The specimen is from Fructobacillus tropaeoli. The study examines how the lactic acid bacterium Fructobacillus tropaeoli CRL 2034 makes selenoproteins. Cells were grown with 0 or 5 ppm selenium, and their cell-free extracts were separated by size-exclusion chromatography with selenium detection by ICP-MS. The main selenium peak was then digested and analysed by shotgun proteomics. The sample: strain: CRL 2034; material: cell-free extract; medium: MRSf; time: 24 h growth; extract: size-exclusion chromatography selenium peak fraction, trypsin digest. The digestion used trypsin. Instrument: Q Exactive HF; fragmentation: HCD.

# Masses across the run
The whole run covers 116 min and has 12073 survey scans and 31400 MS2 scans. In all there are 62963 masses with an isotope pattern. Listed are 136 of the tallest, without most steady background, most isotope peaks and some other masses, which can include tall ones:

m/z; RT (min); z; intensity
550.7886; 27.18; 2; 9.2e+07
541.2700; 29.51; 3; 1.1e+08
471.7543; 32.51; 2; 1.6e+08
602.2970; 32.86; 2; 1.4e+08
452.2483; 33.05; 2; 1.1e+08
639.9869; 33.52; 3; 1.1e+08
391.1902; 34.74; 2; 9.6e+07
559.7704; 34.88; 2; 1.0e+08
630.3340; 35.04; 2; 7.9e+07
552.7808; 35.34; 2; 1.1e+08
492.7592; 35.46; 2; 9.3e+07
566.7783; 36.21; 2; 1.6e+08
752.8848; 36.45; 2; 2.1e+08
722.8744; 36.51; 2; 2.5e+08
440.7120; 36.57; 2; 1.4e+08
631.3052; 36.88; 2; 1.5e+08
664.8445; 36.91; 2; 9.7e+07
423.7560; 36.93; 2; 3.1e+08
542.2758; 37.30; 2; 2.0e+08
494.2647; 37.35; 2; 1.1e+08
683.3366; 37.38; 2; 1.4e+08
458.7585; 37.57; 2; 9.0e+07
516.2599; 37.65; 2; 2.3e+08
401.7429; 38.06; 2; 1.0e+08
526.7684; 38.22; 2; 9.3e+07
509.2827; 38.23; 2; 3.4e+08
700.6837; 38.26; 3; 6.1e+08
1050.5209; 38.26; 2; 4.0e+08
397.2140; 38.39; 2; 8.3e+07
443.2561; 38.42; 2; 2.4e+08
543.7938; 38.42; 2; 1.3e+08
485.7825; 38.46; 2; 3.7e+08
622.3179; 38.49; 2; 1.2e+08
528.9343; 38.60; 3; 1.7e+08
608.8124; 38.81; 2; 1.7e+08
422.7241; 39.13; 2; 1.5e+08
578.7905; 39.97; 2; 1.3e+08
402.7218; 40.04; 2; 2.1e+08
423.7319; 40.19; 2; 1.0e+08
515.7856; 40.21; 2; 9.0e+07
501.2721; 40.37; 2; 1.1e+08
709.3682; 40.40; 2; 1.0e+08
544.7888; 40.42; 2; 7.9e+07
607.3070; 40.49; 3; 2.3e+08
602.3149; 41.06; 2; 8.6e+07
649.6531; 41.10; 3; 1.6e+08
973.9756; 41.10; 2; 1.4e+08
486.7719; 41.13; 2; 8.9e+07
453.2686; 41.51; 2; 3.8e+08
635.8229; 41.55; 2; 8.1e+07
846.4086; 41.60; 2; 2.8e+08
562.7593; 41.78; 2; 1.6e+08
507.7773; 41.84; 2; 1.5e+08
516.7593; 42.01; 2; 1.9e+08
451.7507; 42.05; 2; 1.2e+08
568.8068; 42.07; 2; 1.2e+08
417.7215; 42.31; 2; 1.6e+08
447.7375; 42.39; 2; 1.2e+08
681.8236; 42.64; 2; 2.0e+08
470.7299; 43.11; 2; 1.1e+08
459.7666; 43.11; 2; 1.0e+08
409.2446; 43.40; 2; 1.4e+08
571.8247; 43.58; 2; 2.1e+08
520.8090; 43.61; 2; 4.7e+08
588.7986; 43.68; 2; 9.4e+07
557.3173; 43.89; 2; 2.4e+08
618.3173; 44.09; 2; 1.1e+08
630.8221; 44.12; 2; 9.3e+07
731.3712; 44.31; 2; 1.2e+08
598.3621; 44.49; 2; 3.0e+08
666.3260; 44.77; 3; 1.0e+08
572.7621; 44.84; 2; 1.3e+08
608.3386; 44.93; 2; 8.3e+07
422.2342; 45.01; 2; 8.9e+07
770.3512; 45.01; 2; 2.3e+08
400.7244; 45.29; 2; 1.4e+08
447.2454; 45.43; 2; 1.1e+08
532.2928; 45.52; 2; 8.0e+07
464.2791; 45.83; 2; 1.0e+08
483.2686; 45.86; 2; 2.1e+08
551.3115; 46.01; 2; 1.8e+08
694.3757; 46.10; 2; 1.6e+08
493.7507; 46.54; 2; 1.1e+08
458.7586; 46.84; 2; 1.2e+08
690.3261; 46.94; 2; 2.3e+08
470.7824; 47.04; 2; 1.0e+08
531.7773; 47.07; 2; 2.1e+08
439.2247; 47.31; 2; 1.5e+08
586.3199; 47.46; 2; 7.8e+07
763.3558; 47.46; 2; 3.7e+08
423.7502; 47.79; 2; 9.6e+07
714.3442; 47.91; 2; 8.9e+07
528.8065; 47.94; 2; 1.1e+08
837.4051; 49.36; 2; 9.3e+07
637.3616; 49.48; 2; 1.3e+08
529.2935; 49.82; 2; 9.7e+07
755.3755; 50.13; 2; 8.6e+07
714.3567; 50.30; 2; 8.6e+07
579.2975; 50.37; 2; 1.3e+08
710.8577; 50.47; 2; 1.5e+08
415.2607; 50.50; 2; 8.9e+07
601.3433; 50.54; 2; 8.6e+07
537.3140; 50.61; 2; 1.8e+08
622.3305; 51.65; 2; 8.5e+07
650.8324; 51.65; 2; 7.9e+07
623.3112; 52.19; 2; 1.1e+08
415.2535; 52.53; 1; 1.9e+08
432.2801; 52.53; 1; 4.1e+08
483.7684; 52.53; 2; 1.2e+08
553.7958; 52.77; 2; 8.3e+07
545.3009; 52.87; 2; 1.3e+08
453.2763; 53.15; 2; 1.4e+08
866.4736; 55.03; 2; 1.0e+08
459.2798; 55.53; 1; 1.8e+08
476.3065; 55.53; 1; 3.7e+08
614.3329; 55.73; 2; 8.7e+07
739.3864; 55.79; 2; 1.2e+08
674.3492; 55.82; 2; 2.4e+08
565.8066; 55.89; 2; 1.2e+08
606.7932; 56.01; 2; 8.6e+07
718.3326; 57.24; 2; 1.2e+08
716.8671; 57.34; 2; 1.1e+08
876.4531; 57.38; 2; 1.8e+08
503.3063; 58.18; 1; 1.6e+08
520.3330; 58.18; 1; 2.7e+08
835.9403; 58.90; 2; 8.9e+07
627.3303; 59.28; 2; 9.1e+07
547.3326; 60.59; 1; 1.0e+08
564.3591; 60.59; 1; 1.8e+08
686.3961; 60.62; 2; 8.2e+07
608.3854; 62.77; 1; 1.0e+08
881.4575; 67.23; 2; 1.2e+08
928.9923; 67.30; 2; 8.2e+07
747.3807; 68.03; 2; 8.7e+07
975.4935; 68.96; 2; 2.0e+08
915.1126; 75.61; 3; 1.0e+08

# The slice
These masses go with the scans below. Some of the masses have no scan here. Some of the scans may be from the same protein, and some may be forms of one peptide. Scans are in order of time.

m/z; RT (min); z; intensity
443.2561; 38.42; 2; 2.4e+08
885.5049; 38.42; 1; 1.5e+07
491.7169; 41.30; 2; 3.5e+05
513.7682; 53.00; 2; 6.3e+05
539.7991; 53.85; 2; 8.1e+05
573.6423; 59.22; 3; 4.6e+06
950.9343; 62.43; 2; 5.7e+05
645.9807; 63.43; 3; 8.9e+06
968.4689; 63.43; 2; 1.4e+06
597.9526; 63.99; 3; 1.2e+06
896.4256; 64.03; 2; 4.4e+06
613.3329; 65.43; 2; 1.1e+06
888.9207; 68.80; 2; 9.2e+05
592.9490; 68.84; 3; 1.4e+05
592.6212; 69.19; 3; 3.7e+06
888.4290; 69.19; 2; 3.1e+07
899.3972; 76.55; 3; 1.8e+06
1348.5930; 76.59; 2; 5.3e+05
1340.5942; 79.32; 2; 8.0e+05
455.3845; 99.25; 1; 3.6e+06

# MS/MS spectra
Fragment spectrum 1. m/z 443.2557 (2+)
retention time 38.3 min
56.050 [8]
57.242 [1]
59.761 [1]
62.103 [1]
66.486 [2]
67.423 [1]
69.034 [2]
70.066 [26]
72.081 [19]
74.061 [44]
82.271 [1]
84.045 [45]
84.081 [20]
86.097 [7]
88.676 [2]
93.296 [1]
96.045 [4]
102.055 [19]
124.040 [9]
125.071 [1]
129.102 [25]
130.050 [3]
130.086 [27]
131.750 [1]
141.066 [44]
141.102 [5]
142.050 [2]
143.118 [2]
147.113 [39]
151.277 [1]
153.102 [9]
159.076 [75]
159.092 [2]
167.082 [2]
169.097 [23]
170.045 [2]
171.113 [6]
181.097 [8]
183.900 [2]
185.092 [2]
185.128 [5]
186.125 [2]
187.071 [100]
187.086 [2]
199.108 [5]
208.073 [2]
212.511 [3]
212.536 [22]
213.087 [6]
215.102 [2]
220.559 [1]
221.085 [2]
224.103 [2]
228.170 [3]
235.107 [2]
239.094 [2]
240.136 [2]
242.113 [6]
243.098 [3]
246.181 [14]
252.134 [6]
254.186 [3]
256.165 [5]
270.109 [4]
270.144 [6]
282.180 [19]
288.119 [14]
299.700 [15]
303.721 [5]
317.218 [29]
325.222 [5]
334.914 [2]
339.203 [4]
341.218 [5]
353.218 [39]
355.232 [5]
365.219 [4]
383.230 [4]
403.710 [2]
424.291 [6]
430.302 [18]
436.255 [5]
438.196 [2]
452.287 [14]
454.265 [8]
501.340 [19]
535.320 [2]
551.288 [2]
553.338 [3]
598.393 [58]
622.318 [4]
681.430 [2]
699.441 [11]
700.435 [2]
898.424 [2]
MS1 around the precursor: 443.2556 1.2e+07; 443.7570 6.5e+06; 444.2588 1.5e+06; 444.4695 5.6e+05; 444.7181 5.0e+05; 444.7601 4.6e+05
Potential peptides: {"GETPAIAVK": "secure"}
From: D-lactate dehydrogenase (FTRO_0060350, A0A3F3HFV6)
Assigned peaks:
- imm(P), 70.07
- imm(V), 72.08
- imm(T), 74.06
- imm(E-H2O), 84.05
- imm(K-NH3), 84.08
- imm(L/I), 86.10
- imm(E), 102.06
- y1-H2O, 129.10
- y1-NH3, 130.09
- internal PA-CO, 141.10
- internal AV-CO, 143.12
- y1, 147.11
- a2, 159.08
- internal PA, 169.10
- internal AV, 171.11
- internal TP-H2O, 181.10
- internal AI, 185.13
- b2, 187.07
- internal TP, 199.11
- y2-H2O, 228.17
- y2, 246.18
- internal TPA-H2O, 252.13
- internal AIA, 256.17
- b3-H2O, 270.11
- internal TPA, 270.14
- internal PAI, 282.18
- b3, 288.12
- y6 2+, 299.70
- y3, 317.22
- y7-H2O 2+, 341.22
- internal PAIA, 353.22
- internal AIAV, 355.23
- internal TPAI, 383.23
- y4, 430.30
- b5-H2O, 438.20
- internal PAIAV, 452.29
- y5, 501.34
- b6-H2O, 551.29
- y6, 598.39
- b7-H2O, 622.32
- y7-H2O, 681.43
- y7, 699.44

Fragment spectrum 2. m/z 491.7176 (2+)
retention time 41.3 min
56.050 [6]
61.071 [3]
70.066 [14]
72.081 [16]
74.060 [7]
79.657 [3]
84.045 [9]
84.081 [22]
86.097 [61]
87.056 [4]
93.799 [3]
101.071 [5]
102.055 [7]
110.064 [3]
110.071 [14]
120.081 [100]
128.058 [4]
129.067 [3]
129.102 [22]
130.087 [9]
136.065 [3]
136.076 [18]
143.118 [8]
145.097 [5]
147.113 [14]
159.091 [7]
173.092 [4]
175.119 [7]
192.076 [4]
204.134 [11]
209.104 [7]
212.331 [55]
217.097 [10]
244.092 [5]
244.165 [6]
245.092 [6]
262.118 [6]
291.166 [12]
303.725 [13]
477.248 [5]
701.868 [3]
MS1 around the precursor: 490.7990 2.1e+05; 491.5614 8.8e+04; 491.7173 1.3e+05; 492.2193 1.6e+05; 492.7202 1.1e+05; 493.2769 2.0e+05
Potential peptides: {"FNEDWSGK": "probable"}
From: D-lactate dehydrogenase (FTRO_0060350, A0A3F3HFV6)
Assigned peaks:
- imm(E-H2O), 84.05
- imm(K-NH3), 84.08
- imm(N), 87.06
- imm(E), 102.06
- imm(F), 120.08
- y1-H2O, 129.10
- y1-NH3, 130.09
- y1, 147.11
- imm(W), 159.09
- y2, 204.13
- b2-NH3, 245.09
- b2, 262.12
- y3, 291.17
- y4, 477.25

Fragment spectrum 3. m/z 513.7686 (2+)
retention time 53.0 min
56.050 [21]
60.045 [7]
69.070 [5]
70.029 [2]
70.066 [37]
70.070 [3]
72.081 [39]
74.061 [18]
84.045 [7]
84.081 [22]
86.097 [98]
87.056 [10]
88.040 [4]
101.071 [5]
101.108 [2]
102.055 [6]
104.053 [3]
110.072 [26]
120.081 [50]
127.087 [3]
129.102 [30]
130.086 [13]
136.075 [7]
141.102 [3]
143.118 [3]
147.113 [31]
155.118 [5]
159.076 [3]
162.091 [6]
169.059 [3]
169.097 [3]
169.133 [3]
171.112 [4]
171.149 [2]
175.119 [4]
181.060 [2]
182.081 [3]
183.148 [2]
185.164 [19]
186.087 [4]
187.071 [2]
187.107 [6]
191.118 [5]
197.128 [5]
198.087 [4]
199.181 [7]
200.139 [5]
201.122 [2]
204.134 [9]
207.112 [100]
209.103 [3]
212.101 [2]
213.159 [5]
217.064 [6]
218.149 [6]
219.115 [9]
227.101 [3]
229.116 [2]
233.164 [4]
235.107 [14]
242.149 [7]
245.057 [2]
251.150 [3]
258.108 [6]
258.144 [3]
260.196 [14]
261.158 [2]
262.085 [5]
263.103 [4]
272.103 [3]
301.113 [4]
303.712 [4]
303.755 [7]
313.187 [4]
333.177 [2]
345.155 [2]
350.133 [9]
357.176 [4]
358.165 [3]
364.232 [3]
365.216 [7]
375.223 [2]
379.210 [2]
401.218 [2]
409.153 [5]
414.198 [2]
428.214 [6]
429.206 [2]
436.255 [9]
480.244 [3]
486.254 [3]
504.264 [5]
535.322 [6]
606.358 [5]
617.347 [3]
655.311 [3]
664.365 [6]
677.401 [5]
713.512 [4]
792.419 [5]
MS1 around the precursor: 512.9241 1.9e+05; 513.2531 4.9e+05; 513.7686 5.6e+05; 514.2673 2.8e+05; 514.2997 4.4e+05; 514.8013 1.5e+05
Potential peptides: {"SFDAAVAFAK": "secure"}
From: D-lactate dehydrogenase (FTRO_0060350, A0A3F3HFV6)
Assigned peaks:
- a1, 60.05
- imm(V), 72.08
- imm(K-NH3), 84.08
- imm(D), 88.04
- imm(K), 101.11
- imm(F), 120.08
- y1-H2O, 129.10
- y1-NH3, 130.09
- y1, 147.11
- y2-H2O, 200.14
- y2-NH3, 201.12
- a2, 207.11
- y2, 218.15
- b2, 235.11
- internal AAV, 242.15
- internal DAA, 258.11
- internal AAVA, 313.19
- b3, 350.13
- internal DAAV, 357.18
- y3, 365.22
- y4, 436.26
- y5, 535.32
- y6, 606.36
- y7, 677.40
- y8, 792.42

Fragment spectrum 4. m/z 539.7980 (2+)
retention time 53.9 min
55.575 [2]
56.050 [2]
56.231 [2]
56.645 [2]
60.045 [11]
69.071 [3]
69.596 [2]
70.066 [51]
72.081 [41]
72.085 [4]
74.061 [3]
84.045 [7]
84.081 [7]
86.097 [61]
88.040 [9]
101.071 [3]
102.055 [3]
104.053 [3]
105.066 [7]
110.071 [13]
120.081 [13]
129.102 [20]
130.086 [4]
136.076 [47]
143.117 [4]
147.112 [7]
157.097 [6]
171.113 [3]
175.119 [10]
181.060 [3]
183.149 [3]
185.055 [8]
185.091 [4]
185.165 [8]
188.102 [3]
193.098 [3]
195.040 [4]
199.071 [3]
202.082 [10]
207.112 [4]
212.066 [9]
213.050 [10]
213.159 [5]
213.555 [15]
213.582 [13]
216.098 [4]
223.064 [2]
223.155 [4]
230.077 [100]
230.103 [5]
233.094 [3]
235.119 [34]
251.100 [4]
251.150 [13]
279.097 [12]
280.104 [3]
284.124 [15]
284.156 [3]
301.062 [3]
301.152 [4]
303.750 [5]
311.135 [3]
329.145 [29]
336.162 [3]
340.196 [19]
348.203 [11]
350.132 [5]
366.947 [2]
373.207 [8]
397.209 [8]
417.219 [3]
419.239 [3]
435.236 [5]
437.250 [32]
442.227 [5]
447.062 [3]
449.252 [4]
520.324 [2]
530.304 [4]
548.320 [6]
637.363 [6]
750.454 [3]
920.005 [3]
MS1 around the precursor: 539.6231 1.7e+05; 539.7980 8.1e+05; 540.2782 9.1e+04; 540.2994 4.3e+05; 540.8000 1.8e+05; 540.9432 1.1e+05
Potential peptides: {"DNVLVTPHIA": "probable"}
From: D-lactate dehydrogenase (FTRO_0060350, A0A3F3HFV6)
Assigned peaks:
- imm(P), 70.07
- imm(V), 72.08
- imm(T), 74.06
- imm(L/I), 86.10
- a1, 88.04
- imm(H), 110.07
- internal VL-CO, 185.17
- a2, 202.08
- b2-H2O, 212.07
- b2-NH3, 213.05
- internal VL, 213.16
- internal HI-CO, 223.16
- b2, 230.08
- internal PH, 235.12
- internal HI, 251.15
- a3, 301.15
- b3-H2O, 311.14
- b3, 329.15
- y3, 340.20
- internal PHI, 348.20
- y4-H2O, 419.24
- internal VTPH, 435.24
- y4, 437.25
- b4, 442.23
- internal TPHI, 449.25
- y6, 637.36
- y7, 750.45

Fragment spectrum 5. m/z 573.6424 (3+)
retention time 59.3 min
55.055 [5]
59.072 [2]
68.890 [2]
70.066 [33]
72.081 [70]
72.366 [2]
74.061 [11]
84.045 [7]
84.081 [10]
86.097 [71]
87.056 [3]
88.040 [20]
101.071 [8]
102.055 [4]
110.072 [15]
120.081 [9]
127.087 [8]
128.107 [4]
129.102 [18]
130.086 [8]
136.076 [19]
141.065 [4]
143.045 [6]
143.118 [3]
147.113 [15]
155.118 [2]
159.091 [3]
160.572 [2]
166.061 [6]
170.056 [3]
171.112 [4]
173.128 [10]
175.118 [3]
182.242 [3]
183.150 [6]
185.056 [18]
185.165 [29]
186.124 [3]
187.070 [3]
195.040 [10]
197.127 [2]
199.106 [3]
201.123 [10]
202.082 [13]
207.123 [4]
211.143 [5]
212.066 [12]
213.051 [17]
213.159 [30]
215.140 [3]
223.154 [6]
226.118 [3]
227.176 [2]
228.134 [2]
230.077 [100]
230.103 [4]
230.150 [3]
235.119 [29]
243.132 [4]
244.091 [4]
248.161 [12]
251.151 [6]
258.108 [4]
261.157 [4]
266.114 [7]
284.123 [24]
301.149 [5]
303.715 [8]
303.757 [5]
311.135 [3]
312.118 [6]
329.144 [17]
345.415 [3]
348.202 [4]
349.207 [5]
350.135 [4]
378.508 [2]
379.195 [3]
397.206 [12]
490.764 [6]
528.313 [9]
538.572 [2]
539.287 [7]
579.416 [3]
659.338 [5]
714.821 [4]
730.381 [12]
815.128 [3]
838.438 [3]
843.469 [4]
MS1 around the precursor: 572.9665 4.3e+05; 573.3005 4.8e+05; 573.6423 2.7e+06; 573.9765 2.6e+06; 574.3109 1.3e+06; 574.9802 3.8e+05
Potential peptides: {"DNVLVTPHIAFYTTK": "secure"}
From: D-lactate dehydrogenase (FTRO_0060350, A0A3F3HFV6)
Assigned peaks:
- imm(P), 70.07
- imm(V), 72.08
- y1 2+, 74.06
- imm(K-NH3), 84.08
- imm(L/I), 86.10
- imm(N), 87.06
- a1, 88.04
- imm(H), 110.07
- imm(F), 120.08
- y1-H2O, 129.10
- y1-NH3, 130.09
- imm(Y), 136.08
- y1, 147.11
- internal TP-CO, 171.11
- internal VT-CO, 173.13
- internal VL-CO, 185.17
- internal TP, 199.11
- internal VT, 201.12
- a2, 202.08
- internal PH-CO, 207.12
- b2-H2O, 212.07
- b2-NH3, 213.05
- internal VL, 213.16
- internal HI-CO, 223.15
- b2, 230.08
- y2-H2O, 230.15
- internal PH, 235.12
- y2, 248.16
- internal HI, 251.15
- a3, 301.15
- b3-H2O, 311.14
- b3-NH3, 312.12
- b3, 329.14
- internal PHI, 348.20
- y3, 349.21
- y8 2+, 490.76
- y9 2+, 539.29
- y5, 659.34
- y6, 730.38
- y7, 843.47

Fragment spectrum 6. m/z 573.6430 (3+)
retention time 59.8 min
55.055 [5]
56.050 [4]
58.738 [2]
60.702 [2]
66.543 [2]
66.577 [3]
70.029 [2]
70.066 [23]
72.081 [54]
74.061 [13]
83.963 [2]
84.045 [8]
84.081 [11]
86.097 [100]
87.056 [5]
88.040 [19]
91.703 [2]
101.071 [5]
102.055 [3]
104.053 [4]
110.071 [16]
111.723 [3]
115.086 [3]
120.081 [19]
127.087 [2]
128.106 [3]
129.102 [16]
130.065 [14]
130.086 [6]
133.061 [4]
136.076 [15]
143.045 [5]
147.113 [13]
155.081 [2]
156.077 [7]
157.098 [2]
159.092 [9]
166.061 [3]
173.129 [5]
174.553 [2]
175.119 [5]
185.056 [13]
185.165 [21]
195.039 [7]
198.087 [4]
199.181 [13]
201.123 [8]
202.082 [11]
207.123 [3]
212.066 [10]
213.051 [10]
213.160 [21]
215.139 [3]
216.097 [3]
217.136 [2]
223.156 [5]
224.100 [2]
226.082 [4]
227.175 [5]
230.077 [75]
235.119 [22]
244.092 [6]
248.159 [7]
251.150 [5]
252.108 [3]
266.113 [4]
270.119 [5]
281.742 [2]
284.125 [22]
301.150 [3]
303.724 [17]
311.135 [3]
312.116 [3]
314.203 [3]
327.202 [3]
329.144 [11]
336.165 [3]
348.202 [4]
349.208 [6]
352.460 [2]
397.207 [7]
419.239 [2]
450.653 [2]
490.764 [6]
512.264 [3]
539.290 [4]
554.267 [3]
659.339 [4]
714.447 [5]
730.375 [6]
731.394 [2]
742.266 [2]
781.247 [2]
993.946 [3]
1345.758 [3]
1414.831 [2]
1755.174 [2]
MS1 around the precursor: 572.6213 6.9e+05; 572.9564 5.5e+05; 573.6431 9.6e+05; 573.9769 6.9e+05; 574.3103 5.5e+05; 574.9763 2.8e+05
Same precursor as scan 5 and at about the same time. The peaks in common include scan 5's y1, y1 2+, y2, y3, y5, y6, y8 2+ and y9 2+.
Potential peptides: {"DNVLVTPHIAFYTTK": "secure"}
From: D-lactate dehydrogenase (FTRO_0060350, A0A3F3HFV6)
Assigned peaks:
- imm(P), 70.07
- imm(V), 72.08
- y1 2+, 74.06
- imm(K-NH3), 84.08
- imm(L/I), 86.10
- imm(N), 87.06
- a1, 88.04
- imm(H), 110.07
- imm(F), 120.08
- y1-H2O, 129.10
- y1-NH3, 130.09
- imm(Y), 136.08
- y1, 147.11
- internal VT-CO, 173.13
- internal VL-CO, 185.17
- internal VT, 201.12
- a2, 202.08
- internal PH-CO, 207.12
- b2-H2O, 212.07
- b2-NH3, 213.05
- internal VL, 213.16
- internal HI-CO, 223.16
- b2, 230.08
- internal PH, 235.12
- y2, 248.16
- internal HI, 251.15
- a3, 301.15
- b3-H2O, 311.14
- b3-NH3, 312.12
- internal NVL, 327.20
- b3, 329.14
- internal TPH, 336.17
- internal PHI, 348.20
- y3, 349.21
- internal PHIA, 419.24
- y8 2+, 490.76
- y4, 512.26
- y9 2+, 539.29
- y5, 659.34
- y6, 730.38

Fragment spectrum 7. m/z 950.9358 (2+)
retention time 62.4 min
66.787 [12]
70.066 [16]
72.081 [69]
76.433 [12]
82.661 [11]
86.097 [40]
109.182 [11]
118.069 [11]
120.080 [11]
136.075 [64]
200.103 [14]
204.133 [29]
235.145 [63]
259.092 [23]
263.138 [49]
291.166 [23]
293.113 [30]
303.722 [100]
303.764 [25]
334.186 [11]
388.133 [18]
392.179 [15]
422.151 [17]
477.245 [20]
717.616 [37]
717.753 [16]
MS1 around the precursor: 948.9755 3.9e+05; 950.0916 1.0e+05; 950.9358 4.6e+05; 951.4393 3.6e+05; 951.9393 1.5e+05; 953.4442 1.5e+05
Compared with scan 2, this peptide measures about 918.44 Da heavier. Shared peaks include scan 2's y2, y3 and y4.
Potential peptides: {"VYEEEVGLFNEDWSGK": "favoured"}
From: D-lactate dehydrogenase (FTRO_0060350, A0A3F3HFV6), if the peptide is right
Assigned peaks:
- imm(V), 72.08
- imm(L/I), 86.10
- imm(F), 120.08
- imm(Y), 136.08
- y2, 204.13
- a2, 235.15
- internal EE, 259.09
- b2, 263.14
- y3, 291.17
- internal YE, 293.11
- internal EEE, 388.13
- b3, 392.18
- internal YEE, 422.15
- y4, 477.25

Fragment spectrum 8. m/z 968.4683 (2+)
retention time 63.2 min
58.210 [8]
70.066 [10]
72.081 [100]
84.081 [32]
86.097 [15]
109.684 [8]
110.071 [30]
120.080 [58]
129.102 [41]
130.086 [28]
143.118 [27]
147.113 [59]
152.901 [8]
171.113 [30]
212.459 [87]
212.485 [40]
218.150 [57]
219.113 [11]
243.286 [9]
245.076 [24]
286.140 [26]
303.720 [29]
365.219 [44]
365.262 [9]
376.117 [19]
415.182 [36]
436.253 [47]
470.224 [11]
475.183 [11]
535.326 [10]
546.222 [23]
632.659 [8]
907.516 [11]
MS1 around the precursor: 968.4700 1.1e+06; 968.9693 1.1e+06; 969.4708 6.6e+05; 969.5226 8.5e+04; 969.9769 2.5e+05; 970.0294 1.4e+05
Against scan 3, the neutral mass is about 909.40 Da heavier. Recurring here: that scan's y1, y2, y3, y4 and y5.
Potential peptides: {"AVDEMVHQSFDAAVAFAK": "secure"}
From: D-lactate dehydrogenase (FTRO_0060350, A0A3F3HFV6)
Assigned peaks:
- imm(V), 72.08
- imm(K-NH3), 84.08
- imm(H), 110.07
- imm(F), 120.08
- y1-H2O, 129.10
- y1-NH3, 130.09
- a2, 143.12
- y1, 147.11
- b2, 171.11
- y2, 218.15
- internal AF, 219.11
- internal DE, 245.08
- b3, 286.14
- y3, 365.22
- internal DEM, 376.12
- b4, 415.18
- y4, 436.25
- internal VDEM, 475.18
- y5, 535.33
- b5, 546.22

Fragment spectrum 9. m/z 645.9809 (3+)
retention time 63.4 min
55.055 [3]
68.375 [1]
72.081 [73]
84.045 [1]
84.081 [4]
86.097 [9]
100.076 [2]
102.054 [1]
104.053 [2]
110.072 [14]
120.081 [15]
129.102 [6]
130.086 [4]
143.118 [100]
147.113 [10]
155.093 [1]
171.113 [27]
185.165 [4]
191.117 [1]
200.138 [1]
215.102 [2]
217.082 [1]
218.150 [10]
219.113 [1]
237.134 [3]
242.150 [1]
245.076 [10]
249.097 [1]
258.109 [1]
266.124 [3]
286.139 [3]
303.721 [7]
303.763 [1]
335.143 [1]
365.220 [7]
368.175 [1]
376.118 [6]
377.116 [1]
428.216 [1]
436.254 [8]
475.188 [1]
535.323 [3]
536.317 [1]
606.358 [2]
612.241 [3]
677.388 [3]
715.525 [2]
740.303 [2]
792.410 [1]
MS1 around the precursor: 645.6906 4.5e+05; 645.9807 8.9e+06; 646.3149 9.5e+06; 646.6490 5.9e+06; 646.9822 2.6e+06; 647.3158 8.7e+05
The same neutral mass as scan 8, at another charge and at about the same time. The peaks in common include scan 8's b2, b3, y1, y2, y3, y4 and y5.
Potential peptides: {"AVDEMVHQSFDAAVAFAK": "secure"}
From: D-lactate dehydrogenase (FTRO_0060350, A0A3F3HFV6)
Assigned peaks:
- imm(V), 72.08
- imm(E-H2O), 84.05
- imm(K-NH3), 84.08
- imm(E), 102.05
- imm(M), 104.05
- imm(H), 110.07
- imm(F), 120.08
- y1-H2O, 129.10
- y1-NH3, 130.09
- a2, 143.12
- y1, 147.11
- b2, 171.11
- internal AF-CO, 191.12
- y2-H2O, 200.14
- internal VD, 215.10
- internal DE-CO, 217.08
- y2, 218.15
- internal AF, 219.11
- internal VH, 237.13
- internal AAV, 242.15
- internal DE, 245.08
- internal DAA, 258.11
- internal HQ, 266.12
- b3, 286.14
- y3, 365.22
- internal MVH, 368.18
- internal DEM, 376.12
- y4, 436.25
- internal VDEM, 475.19
- y5, 535.32
- y6, 606.36
- y7, 677.39

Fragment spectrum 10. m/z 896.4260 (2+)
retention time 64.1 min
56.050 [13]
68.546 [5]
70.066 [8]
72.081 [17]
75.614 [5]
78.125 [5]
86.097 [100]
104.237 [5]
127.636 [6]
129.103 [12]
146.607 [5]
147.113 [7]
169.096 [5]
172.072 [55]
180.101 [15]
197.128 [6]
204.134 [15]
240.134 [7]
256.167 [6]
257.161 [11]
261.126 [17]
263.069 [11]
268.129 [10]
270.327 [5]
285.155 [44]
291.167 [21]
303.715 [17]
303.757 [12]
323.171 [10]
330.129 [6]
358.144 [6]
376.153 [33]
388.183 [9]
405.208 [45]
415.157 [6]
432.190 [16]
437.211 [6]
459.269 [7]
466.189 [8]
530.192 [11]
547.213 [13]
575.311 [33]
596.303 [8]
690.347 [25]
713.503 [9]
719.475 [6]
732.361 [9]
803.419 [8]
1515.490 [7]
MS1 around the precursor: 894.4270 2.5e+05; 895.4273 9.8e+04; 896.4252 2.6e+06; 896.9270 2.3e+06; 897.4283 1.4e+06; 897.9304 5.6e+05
Potential peptides: {"GNLM[Oxidation]DIDDVIDGLNSGK": "secure"}
From: D-lactate dehydrogenase (FTRO_0060350, A0A3F3HFV6)
Assigned peaks:
- imm(V), 72.08
- imm(L/I), 86.10
- y1-H2O, 129.10
- y1, 147.11
- b2, 172.07
- y2, 204.13
- a3, 257.16
- internal LM[Oxidation], 261.13
- internal M[Oxidation]D, 263.07
- b3-NH3, 268.13
- b3, 285.16
- y3, 291.17
- internal DDV, 330.13
- internal LM[Oxidation]D, 376.15
- y4-NH3, 388.18
- y4, 405.21
- b4-NH3, 415.16
- b4, 432.19
- b5-NH3, 530.19
- b5, 547.21
- y6, 575.31
- b6-CH4SO, 596.30
- y7, 690.35
- y8, 803.42

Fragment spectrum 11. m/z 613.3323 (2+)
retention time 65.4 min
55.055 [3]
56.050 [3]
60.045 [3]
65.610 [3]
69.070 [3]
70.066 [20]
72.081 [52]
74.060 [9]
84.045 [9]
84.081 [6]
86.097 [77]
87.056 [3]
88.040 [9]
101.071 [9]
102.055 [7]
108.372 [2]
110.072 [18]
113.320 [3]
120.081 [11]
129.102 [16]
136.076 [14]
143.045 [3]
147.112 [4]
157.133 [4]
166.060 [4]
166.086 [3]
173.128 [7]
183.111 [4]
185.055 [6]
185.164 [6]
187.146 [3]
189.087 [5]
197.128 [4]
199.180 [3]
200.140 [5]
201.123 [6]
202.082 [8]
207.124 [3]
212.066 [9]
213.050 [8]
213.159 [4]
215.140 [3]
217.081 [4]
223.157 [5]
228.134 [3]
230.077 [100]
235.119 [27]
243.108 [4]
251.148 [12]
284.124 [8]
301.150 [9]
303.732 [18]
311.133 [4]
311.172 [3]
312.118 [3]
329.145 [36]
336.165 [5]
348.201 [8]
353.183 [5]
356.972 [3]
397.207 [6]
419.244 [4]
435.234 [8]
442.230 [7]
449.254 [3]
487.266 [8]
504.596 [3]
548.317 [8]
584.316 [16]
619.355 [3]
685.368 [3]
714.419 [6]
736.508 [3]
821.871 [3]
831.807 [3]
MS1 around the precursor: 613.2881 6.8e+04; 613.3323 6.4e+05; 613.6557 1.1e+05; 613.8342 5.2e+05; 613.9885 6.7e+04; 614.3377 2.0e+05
Compared with scan 4, this peptide measures about 147.07 Da heavier. The peaks in common include that scan's b2, b3 and b4. Moved by the same mass: that scan's y3 to 487.27 (y4 here), y4 to 584.32 (y5 here).
Potential peptides: {"DNVLVTPHIAF": "secure"}
From: D-lactate dehydrogenase (FTRO_0060350, A0A3F3HFV6)
Assigned peaks:
- imm(P), 70.07
- imm(V), 72.08
- imm(T), 74.06
- imm(L/I), 86.10
- imm(N), 87.06
- a1, 88.04
- imm(H), 110.07
- imm(F), 120.08
- y1, 166.09
- internal VT-CO, 173.13
- internal VT-H2O, 183.11
- internal VL-CO, 185.16
- internal VT, 201.12
- a2, 202.08
- internal PH-CO, 207.12
- b2-H2O, 212.07
- b2-NH3, 213.05
- internal VL, 213.16
- internal HI-CO, 223.16
- b2, 230.08
- internal PH, 235.12
- internal HI, 251.15
- a3, 301.15
- b3-H2O, 311.13
- b3-NH3, 312.12
- b3, 329.15
- internal TPH, 336.17
- internal PHI, 348.20
- internal VTPH, 435.23
- b4, 442.23
- y4, 487.27
- y5, 584.32
- y6, 685.37

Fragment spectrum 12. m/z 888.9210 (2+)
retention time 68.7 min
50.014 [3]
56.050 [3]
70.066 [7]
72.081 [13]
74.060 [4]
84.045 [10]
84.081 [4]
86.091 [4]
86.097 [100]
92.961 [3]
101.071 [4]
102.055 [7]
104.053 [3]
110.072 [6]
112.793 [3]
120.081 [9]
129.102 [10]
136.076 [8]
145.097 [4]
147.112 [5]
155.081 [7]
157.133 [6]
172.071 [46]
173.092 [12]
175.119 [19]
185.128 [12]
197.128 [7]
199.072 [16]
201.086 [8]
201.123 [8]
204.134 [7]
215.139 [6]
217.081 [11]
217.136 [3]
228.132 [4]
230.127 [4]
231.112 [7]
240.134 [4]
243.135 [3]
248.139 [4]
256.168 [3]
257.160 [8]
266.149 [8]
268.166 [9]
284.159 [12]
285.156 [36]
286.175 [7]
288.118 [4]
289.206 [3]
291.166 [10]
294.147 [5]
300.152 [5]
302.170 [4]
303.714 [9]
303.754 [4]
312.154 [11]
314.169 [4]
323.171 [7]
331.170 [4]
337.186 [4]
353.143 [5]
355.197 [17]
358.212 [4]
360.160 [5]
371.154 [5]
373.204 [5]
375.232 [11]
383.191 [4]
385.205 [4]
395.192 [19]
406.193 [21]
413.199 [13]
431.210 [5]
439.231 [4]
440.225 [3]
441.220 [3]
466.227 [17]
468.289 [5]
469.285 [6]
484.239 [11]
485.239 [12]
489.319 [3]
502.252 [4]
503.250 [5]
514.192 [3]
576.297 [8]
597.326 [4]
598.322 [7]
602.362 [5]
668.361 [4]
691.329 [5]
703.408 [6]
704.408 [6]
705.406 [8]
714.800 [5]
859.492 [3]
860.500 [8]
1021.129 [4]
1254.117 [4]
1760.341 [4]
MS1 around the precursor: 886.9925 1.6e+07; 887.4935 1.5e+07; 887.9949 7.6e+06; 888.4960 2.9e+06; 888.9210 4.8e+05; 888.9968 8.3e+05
Against scan 10, the neutral mass is about 15.01 Da lighter. Shared peaks include scan 10's b2, b3, y1, y2 and y3.
Potential peptides: {"GNLMDIDDVIDGLN[Deamidated]SGK": "secure"}
From: D-lactate dehydrogenase (FTRO_0060350, A0A3F3HFV6)
Assigned peaks:
- imm(V), 72.08
- imm(K-NH3), 84.08
- imm(L/I), 86.10
- imm(M), 104.05
- y1-H2O, 129.10
- y1, 147.11
- b2, 172.07
- y2, 204.13
- a3, 257.16
- b3, 285.16
- y3, 291.17
- internal LMD, 360.16
- internal VIDG, 385.21
- y4, 406.19
- y5-NH3, 502.25
- b5-NH3, 514.19
- y6, 576.30
- y7, 691.33

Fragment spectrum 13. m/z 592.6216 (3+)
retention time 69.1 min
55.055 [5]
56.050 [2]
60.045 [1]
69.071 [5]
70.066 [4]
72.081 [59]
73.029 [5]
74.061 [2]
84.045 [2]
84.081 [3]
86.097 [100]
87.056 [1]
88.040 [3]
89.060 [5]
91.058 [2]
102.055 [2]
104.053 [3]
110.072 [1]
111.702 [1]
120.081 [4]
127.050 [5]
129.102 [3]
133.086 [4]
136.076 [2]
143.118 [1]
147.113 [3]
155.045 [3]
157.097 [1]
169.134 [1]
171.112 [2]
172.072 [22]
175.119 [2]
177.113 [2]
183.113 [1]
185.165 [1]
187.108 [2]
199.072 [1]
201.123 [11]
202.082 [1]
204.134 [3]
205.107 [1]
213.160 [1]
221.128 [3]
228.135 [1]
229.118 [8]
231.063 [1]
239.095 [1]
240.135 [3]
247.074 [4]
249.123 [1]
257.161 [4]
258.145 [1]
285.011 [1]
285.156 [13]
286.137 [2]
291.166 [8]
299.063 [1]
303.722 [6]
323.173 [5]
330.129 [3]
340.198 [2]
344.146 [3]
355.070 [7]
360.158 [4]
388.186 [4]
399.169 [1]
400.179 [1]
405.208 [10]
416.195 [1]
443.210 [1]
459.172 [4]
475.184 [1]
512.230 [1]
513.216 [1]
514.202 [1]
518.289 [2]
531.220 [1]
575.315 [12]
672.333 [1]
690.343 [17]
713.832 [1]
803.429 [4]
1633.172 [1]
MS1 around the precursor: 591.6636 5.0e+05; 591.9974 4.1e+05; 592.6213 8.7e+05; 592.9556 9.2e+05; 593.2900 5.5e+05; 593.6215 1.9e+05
Against scan 12, the neutral mass is about 0.98 Da lighter. The peaks in common include scan 12's b2, b3, y1, y2 and y3. Moved by the same mass: scan 12's y4 to 405.21, y6 to 575.32, y7 to 690.34.
Potential peptides: {"GNLMDIDDVIDGLNSGK": "secure"}
From: D-lactate dehydrogenase (FTRO_0060350, A0A3F3HFV6)
Assigned peaks:
- imm(S), 60.05
- imm(V), 72.08
- y1 2+, 74.06
- imm(K-NH3), 84.08
- imm(L/I), 86.10
- imm(N), 87.06
- imm(D), 88.04
- imm(M), 104.05
- y1-H2O, 129.10
- internal GL-CO, 143.12
- y1, 147.11
- b2-NH3, 155.05
- internal GL, 171.11
- b2, 172.07
- internal VI-CO, 185.17
- y2-NH3, 187.11
- internal DI-CO, 201.12
- internal NS, 202.08
- y2, 204.13
- internal VI, 213.16
- internal NL, 228.14
- internal DI, 229.12
- internal DD, 231.06
- internal MD, 247.07
- a3, 257.16
- b3, 285.16
- y3, 291.17
- internal DDV, 330.13
- internal DID, 344.15
- internal LMD, 360.16
- y4-NH3, 388.19
- b4-NH3, 399.17
- internal DGLN, 400.18
- y4, 405.21
- b4, 416.20
- internal IDDV, 443.21
- internal DIDD, 459.17
- internal MDID, 475.18
- b5-H2O, 513.22
- b5-NH3, 514.20
- y5, 518.29
- b5, 531.22
- y6, 575.32
- y7-H2O, 672.33
- y7, 690.34
- y8, 803.43

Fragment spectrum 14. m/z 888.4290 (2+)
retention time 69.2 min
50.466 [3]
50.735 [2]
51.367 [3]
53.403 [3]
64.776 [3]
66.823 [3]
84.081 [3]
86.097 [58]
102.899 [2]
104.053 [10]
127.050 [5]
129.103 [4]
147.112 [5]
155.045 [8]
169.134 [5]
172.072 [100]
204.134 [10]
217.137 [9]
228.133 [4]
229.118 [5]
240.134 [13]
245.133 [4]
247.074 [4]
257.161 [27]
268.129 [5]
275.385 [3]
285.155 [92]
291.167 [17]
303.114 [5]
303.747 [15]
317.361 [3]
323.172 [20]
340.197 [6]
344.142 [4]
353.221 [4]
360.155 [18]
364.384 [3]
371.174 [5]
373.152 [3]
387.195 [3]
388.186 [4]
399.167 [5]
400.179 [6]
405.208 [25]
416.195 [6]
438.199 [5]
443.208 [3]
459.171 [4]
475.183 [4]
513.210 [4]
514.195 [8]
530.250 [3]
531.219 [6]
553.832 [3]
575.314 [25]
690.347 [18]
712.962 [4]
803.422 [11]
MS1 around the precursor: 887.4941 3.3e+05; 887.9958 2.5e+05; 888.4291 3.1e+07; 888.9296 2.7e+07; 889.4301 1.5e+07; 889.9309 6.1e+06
Same neutral mass as scan 13, in a different charge state and at about the same time. The peaks in common include scan 13's b5, y1, y2, y3, y4, y6, y7 and y8.
Potential peptides: {"GNLMDIDDVIDGLNSGK": "secure"}
From: D-lactate dehydrogenase (FTRO_0060350, A0A3F3HFV6)
Assigned peaks:
- imm(K-NH3), 84.08
- imm(L/I), 86.10
- imm(M), 104.05
- y1-H2O, 129.10
- y1, 147.11
- b2-NH3, 155.05
- b2, 172.07
- y2, 204.13
- internal LM-CO, 217.14
- internal NL, 228.13
- internal DI, 229.12
- internal LM, 245.13
- internal MD, 247.07
- a3, 257.16
- b3-NH3, 268.13
- b3, 285.16
- y3, 291.17
- internal DID, 344.14
- internal LMD, 360.16
- y4-H2O, 387.20
- y4-NH3, 388.19
- b4-NH3, 399.17
- internal DGLN, 400.18
- y4, 405.21
- b4, 416.20
- internal DIDD, 459.17
- internal MDID, 475.18
- b5-H2O, 513.21
- b5-NH3, 514.20
- b5, 531.22
- y6, 575.31
- y7, 690.35
- y8, 803.42

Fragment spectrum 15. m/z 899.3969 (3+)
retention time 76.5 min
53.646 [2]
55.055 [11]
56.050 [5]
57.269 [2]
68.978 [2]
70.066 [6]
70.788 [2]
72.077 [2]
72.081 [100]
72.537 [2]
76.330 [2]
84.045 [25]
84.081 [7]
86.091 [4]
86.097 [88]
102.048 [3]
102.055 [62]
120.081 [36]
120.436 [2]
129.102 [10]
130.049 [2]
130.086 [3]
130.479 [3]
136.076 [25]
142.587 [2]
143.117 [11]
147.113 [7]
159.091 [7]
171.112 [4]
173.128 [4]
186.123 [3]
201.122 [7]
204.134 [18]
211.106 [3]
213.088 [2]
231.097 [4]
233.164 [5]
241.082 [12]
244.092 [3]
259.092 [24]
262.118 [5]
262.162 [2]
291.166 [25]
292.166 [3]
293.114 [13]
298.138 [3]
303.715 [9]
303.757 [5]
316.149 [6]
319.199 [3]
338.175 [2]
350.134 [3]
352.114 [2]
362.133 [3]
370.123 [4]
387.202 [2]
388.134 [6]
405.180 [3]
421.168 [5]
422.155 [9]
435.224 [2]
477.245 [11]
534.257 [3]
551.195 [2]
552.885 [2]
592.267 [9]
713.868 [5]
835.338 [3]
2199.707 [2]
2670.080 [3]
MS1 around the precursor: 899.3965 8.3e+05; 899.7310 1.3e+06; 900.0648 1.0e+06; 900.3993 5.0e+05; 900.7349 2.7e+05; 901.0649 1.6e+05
Against scan 2, the neutral mass is about 1713.75 Da heavier. Shared peaks include that scan's y1, y2, y3 and y4.
Potential peptides: {"ISDFAM[Oxidation]DVYEEEVGLFNEDWSGK": "probable"}
From: D-lactate dehydrogenase (FTRO_0060350, A0A3F3HFV6)
Assigned peaks:
- imm(V), 72.08
- imm(E-H2O), 84.05
- imm(K-NH3), 84.08
- imm(L/I), 86.10
- imm(E), 102.06
- imm(F), 120.08
- y1-H2O, 129.10
- y1-NH3, 130.09
- imm(Y), 136.08
- internal GL-CO, 143.12
- y1, 147.11
- imm(W), 159.09
- internal GL, 171.11
- a2, 173.13
- y2-H2O, 186.12
- b2, 201.12
- y2, 204.13
- internal EE-CO, 231.10
- internal EE-H2O, 241.08
- internal NE, 244.09
- internal EE, 259.09
- internal FN, 262.12
- y3, 291.17
- internal YE, 293.11
- b3-H2O, 298.14
- b3, 316.15
- internal SDF, 350.13
- internal EEE-H2O, 370.12
- internal EEE, 388.13
- internal SDFA, 421.17
- internal YEE, 422.16
- y4, 477.25
- b5, 534.26
- internal YEEE, 551.20
- y5, 592.27

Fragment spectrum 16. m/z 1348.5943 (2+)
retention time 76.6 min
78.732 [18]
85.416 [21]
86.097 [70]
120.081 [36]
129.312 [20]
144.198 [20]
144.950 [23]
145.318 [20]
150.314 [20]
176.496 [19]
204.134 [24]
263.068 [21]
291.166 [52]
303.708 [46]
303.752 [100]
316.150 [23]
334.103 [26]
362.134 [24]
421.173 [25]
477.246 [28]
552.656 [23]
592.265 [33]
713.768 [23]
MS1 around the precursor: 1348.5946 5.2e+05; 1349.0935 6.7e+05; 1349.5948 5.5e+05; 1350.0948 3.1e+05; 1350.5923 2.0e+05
The same neutral mass as scan 15, at another charge and at about the same time. Shared peaks include that scan's b3, y2, y3 and y4.
Potential peptides: {"ISDFAM[Oxidation]DVYEEEVGLFNEDWSGK": "uncertain"}
From: D-lactate dehydrogenase (FTRO_0060350, A0A3F3HFV6), if the peptide is right
Assigned peaks:
- imm(L/I), 86.10
- imm(F), 120.08
- y2, 204.13
- y3, 291.17
- b3, 316.15
- internal AM[Oxidation]D, 334.10
- internal SDFA, 421.17
- y4, 477.25

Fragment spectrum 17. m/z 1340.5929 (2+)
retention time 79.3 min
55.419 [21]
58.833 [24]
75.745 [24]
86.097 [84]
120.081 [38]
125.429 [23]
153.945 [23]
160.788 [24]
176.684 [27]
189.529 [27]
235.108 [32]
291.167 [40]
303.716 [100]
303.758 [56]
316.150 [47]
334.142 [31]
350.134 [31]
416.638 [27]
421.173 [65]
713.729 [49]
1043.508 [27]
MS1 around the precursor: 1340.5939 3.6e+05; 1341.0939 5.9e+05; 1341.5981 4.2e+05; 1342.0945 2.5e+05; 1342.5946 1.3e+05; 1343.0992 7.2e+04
Potential peptides: {"ISDFAMDVYEEEVGLFNEDWSGK": "uncertain"}
From: D-lactate dehydrogenase (FTRO_0060350, A0A3F3HFV6), if the peptide is right
Assigned peaks:
- imm(L/I), 86.10
- imm(F), 120.08
- y3, 291.17
- b3, 316.15
- internal DFA, 334.14
- internal SDF, 350.13
- internal SDFA, 421.17

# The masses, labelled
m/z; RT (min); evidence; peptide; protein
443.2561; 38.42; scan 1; GETPAIAVK; D-lactate dehydrogenase (A0A3F3HFV6)
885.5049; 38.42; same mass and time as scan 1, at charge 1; GETPAIAVK; D-lactate dehydrogenase (A0A3F3HFV6)
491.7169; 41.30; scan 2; FNEDWSGK; D-lactate dehydrogenase (A0A3F3HFV6)
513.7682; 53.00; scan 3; SFDAAVAFAK; D-lactate dehydrogenase (A0A3F3HFV6)
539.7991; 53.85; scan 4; DNVLVTPHIA; D-lactate dehydrogenase (A0A3F3HFV6)
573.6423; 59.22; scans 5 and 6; DNVLVTPHIAFYTTK; D-lactate dehydrogenase (A0A3F3HFV6)
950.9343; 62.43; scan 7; VYEEEVGLFNEDWSGK (uncertain); D-lactate dehydrogenase (A0A3F3HFV6), if the peptide is right
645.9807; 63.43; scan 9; AVDEMVHQSFDAAVAFAK; D-lactate dehydrogenase (A0A3F3HFV6)
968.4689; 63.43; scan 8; AVDEMVHQSFDAAVAFAK; D-lactate dehydrogenase (A0A3F3HFV6)
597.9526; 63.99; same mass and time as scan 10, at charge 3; GNLM[Oxidation]DIDDVIDGLNSGK; D-lactate dehydrogenase (A0A3F3HFV6)
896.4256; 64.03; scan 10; GNLM[Oxidation]DIDDVIDGLNSGK; D-lactate dehydrogenase (A0A3F3HFV6)
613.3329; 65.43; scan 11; DNVLVTPHIAF; D-lactate dehydrogenase (A0A3F3HFV6)
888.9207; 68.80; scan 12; GNLMDIDDVIDGLN[Deamidated]SGK; D-lactate dehydrogenase (A0A3F3HFV6)
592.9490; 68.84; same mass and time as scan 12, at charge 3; GNLMDIDDVIDGLN[Deamidated]SGK; D-lactate dehydrogenase (A0A3F3HFV6)
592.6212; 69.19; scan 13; GNLMDIDDVIDGLNSGK; D-lactate dehydrogenase (A0A3F3HFV6)
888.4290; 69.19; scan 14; GNLMDIDDVIDGLNSGK; D-lactate dehydrogenase (A0A3F3HFV6)
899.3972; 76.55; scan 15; ISDFAM[Oxidation]DVYEEEVGLFNEDWSGK; D-lactate dehydrogenase (A0A3F3HFV6)
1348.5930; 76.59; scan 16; ISDFAM[Oxidation]DVYEEEVGLFNEDWSGK (uncertain); D-lactate dehydrogenase (A0A3F3HFV6), if the peptide is right
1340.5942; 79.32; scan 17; ISDFAMDVYEEEVGLFNEDWSGK (uncertain); D-lactate dehydrogenase (A0A3F3HFV6), if the peptide is right
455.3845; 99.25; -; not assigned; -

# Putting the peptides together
- Scans 1, 2, 3, 4, 5, 6, 8, 9, 10, 11, 12, 13, 14 and 15: 9 peptides of D-lactate dehydrogenase (FTRO_0060350, A0A3F3HFV6). These scans cover residues 236-275 and 289-330 of its 331 residues. Scans 7, 16 and 17 may belong here too.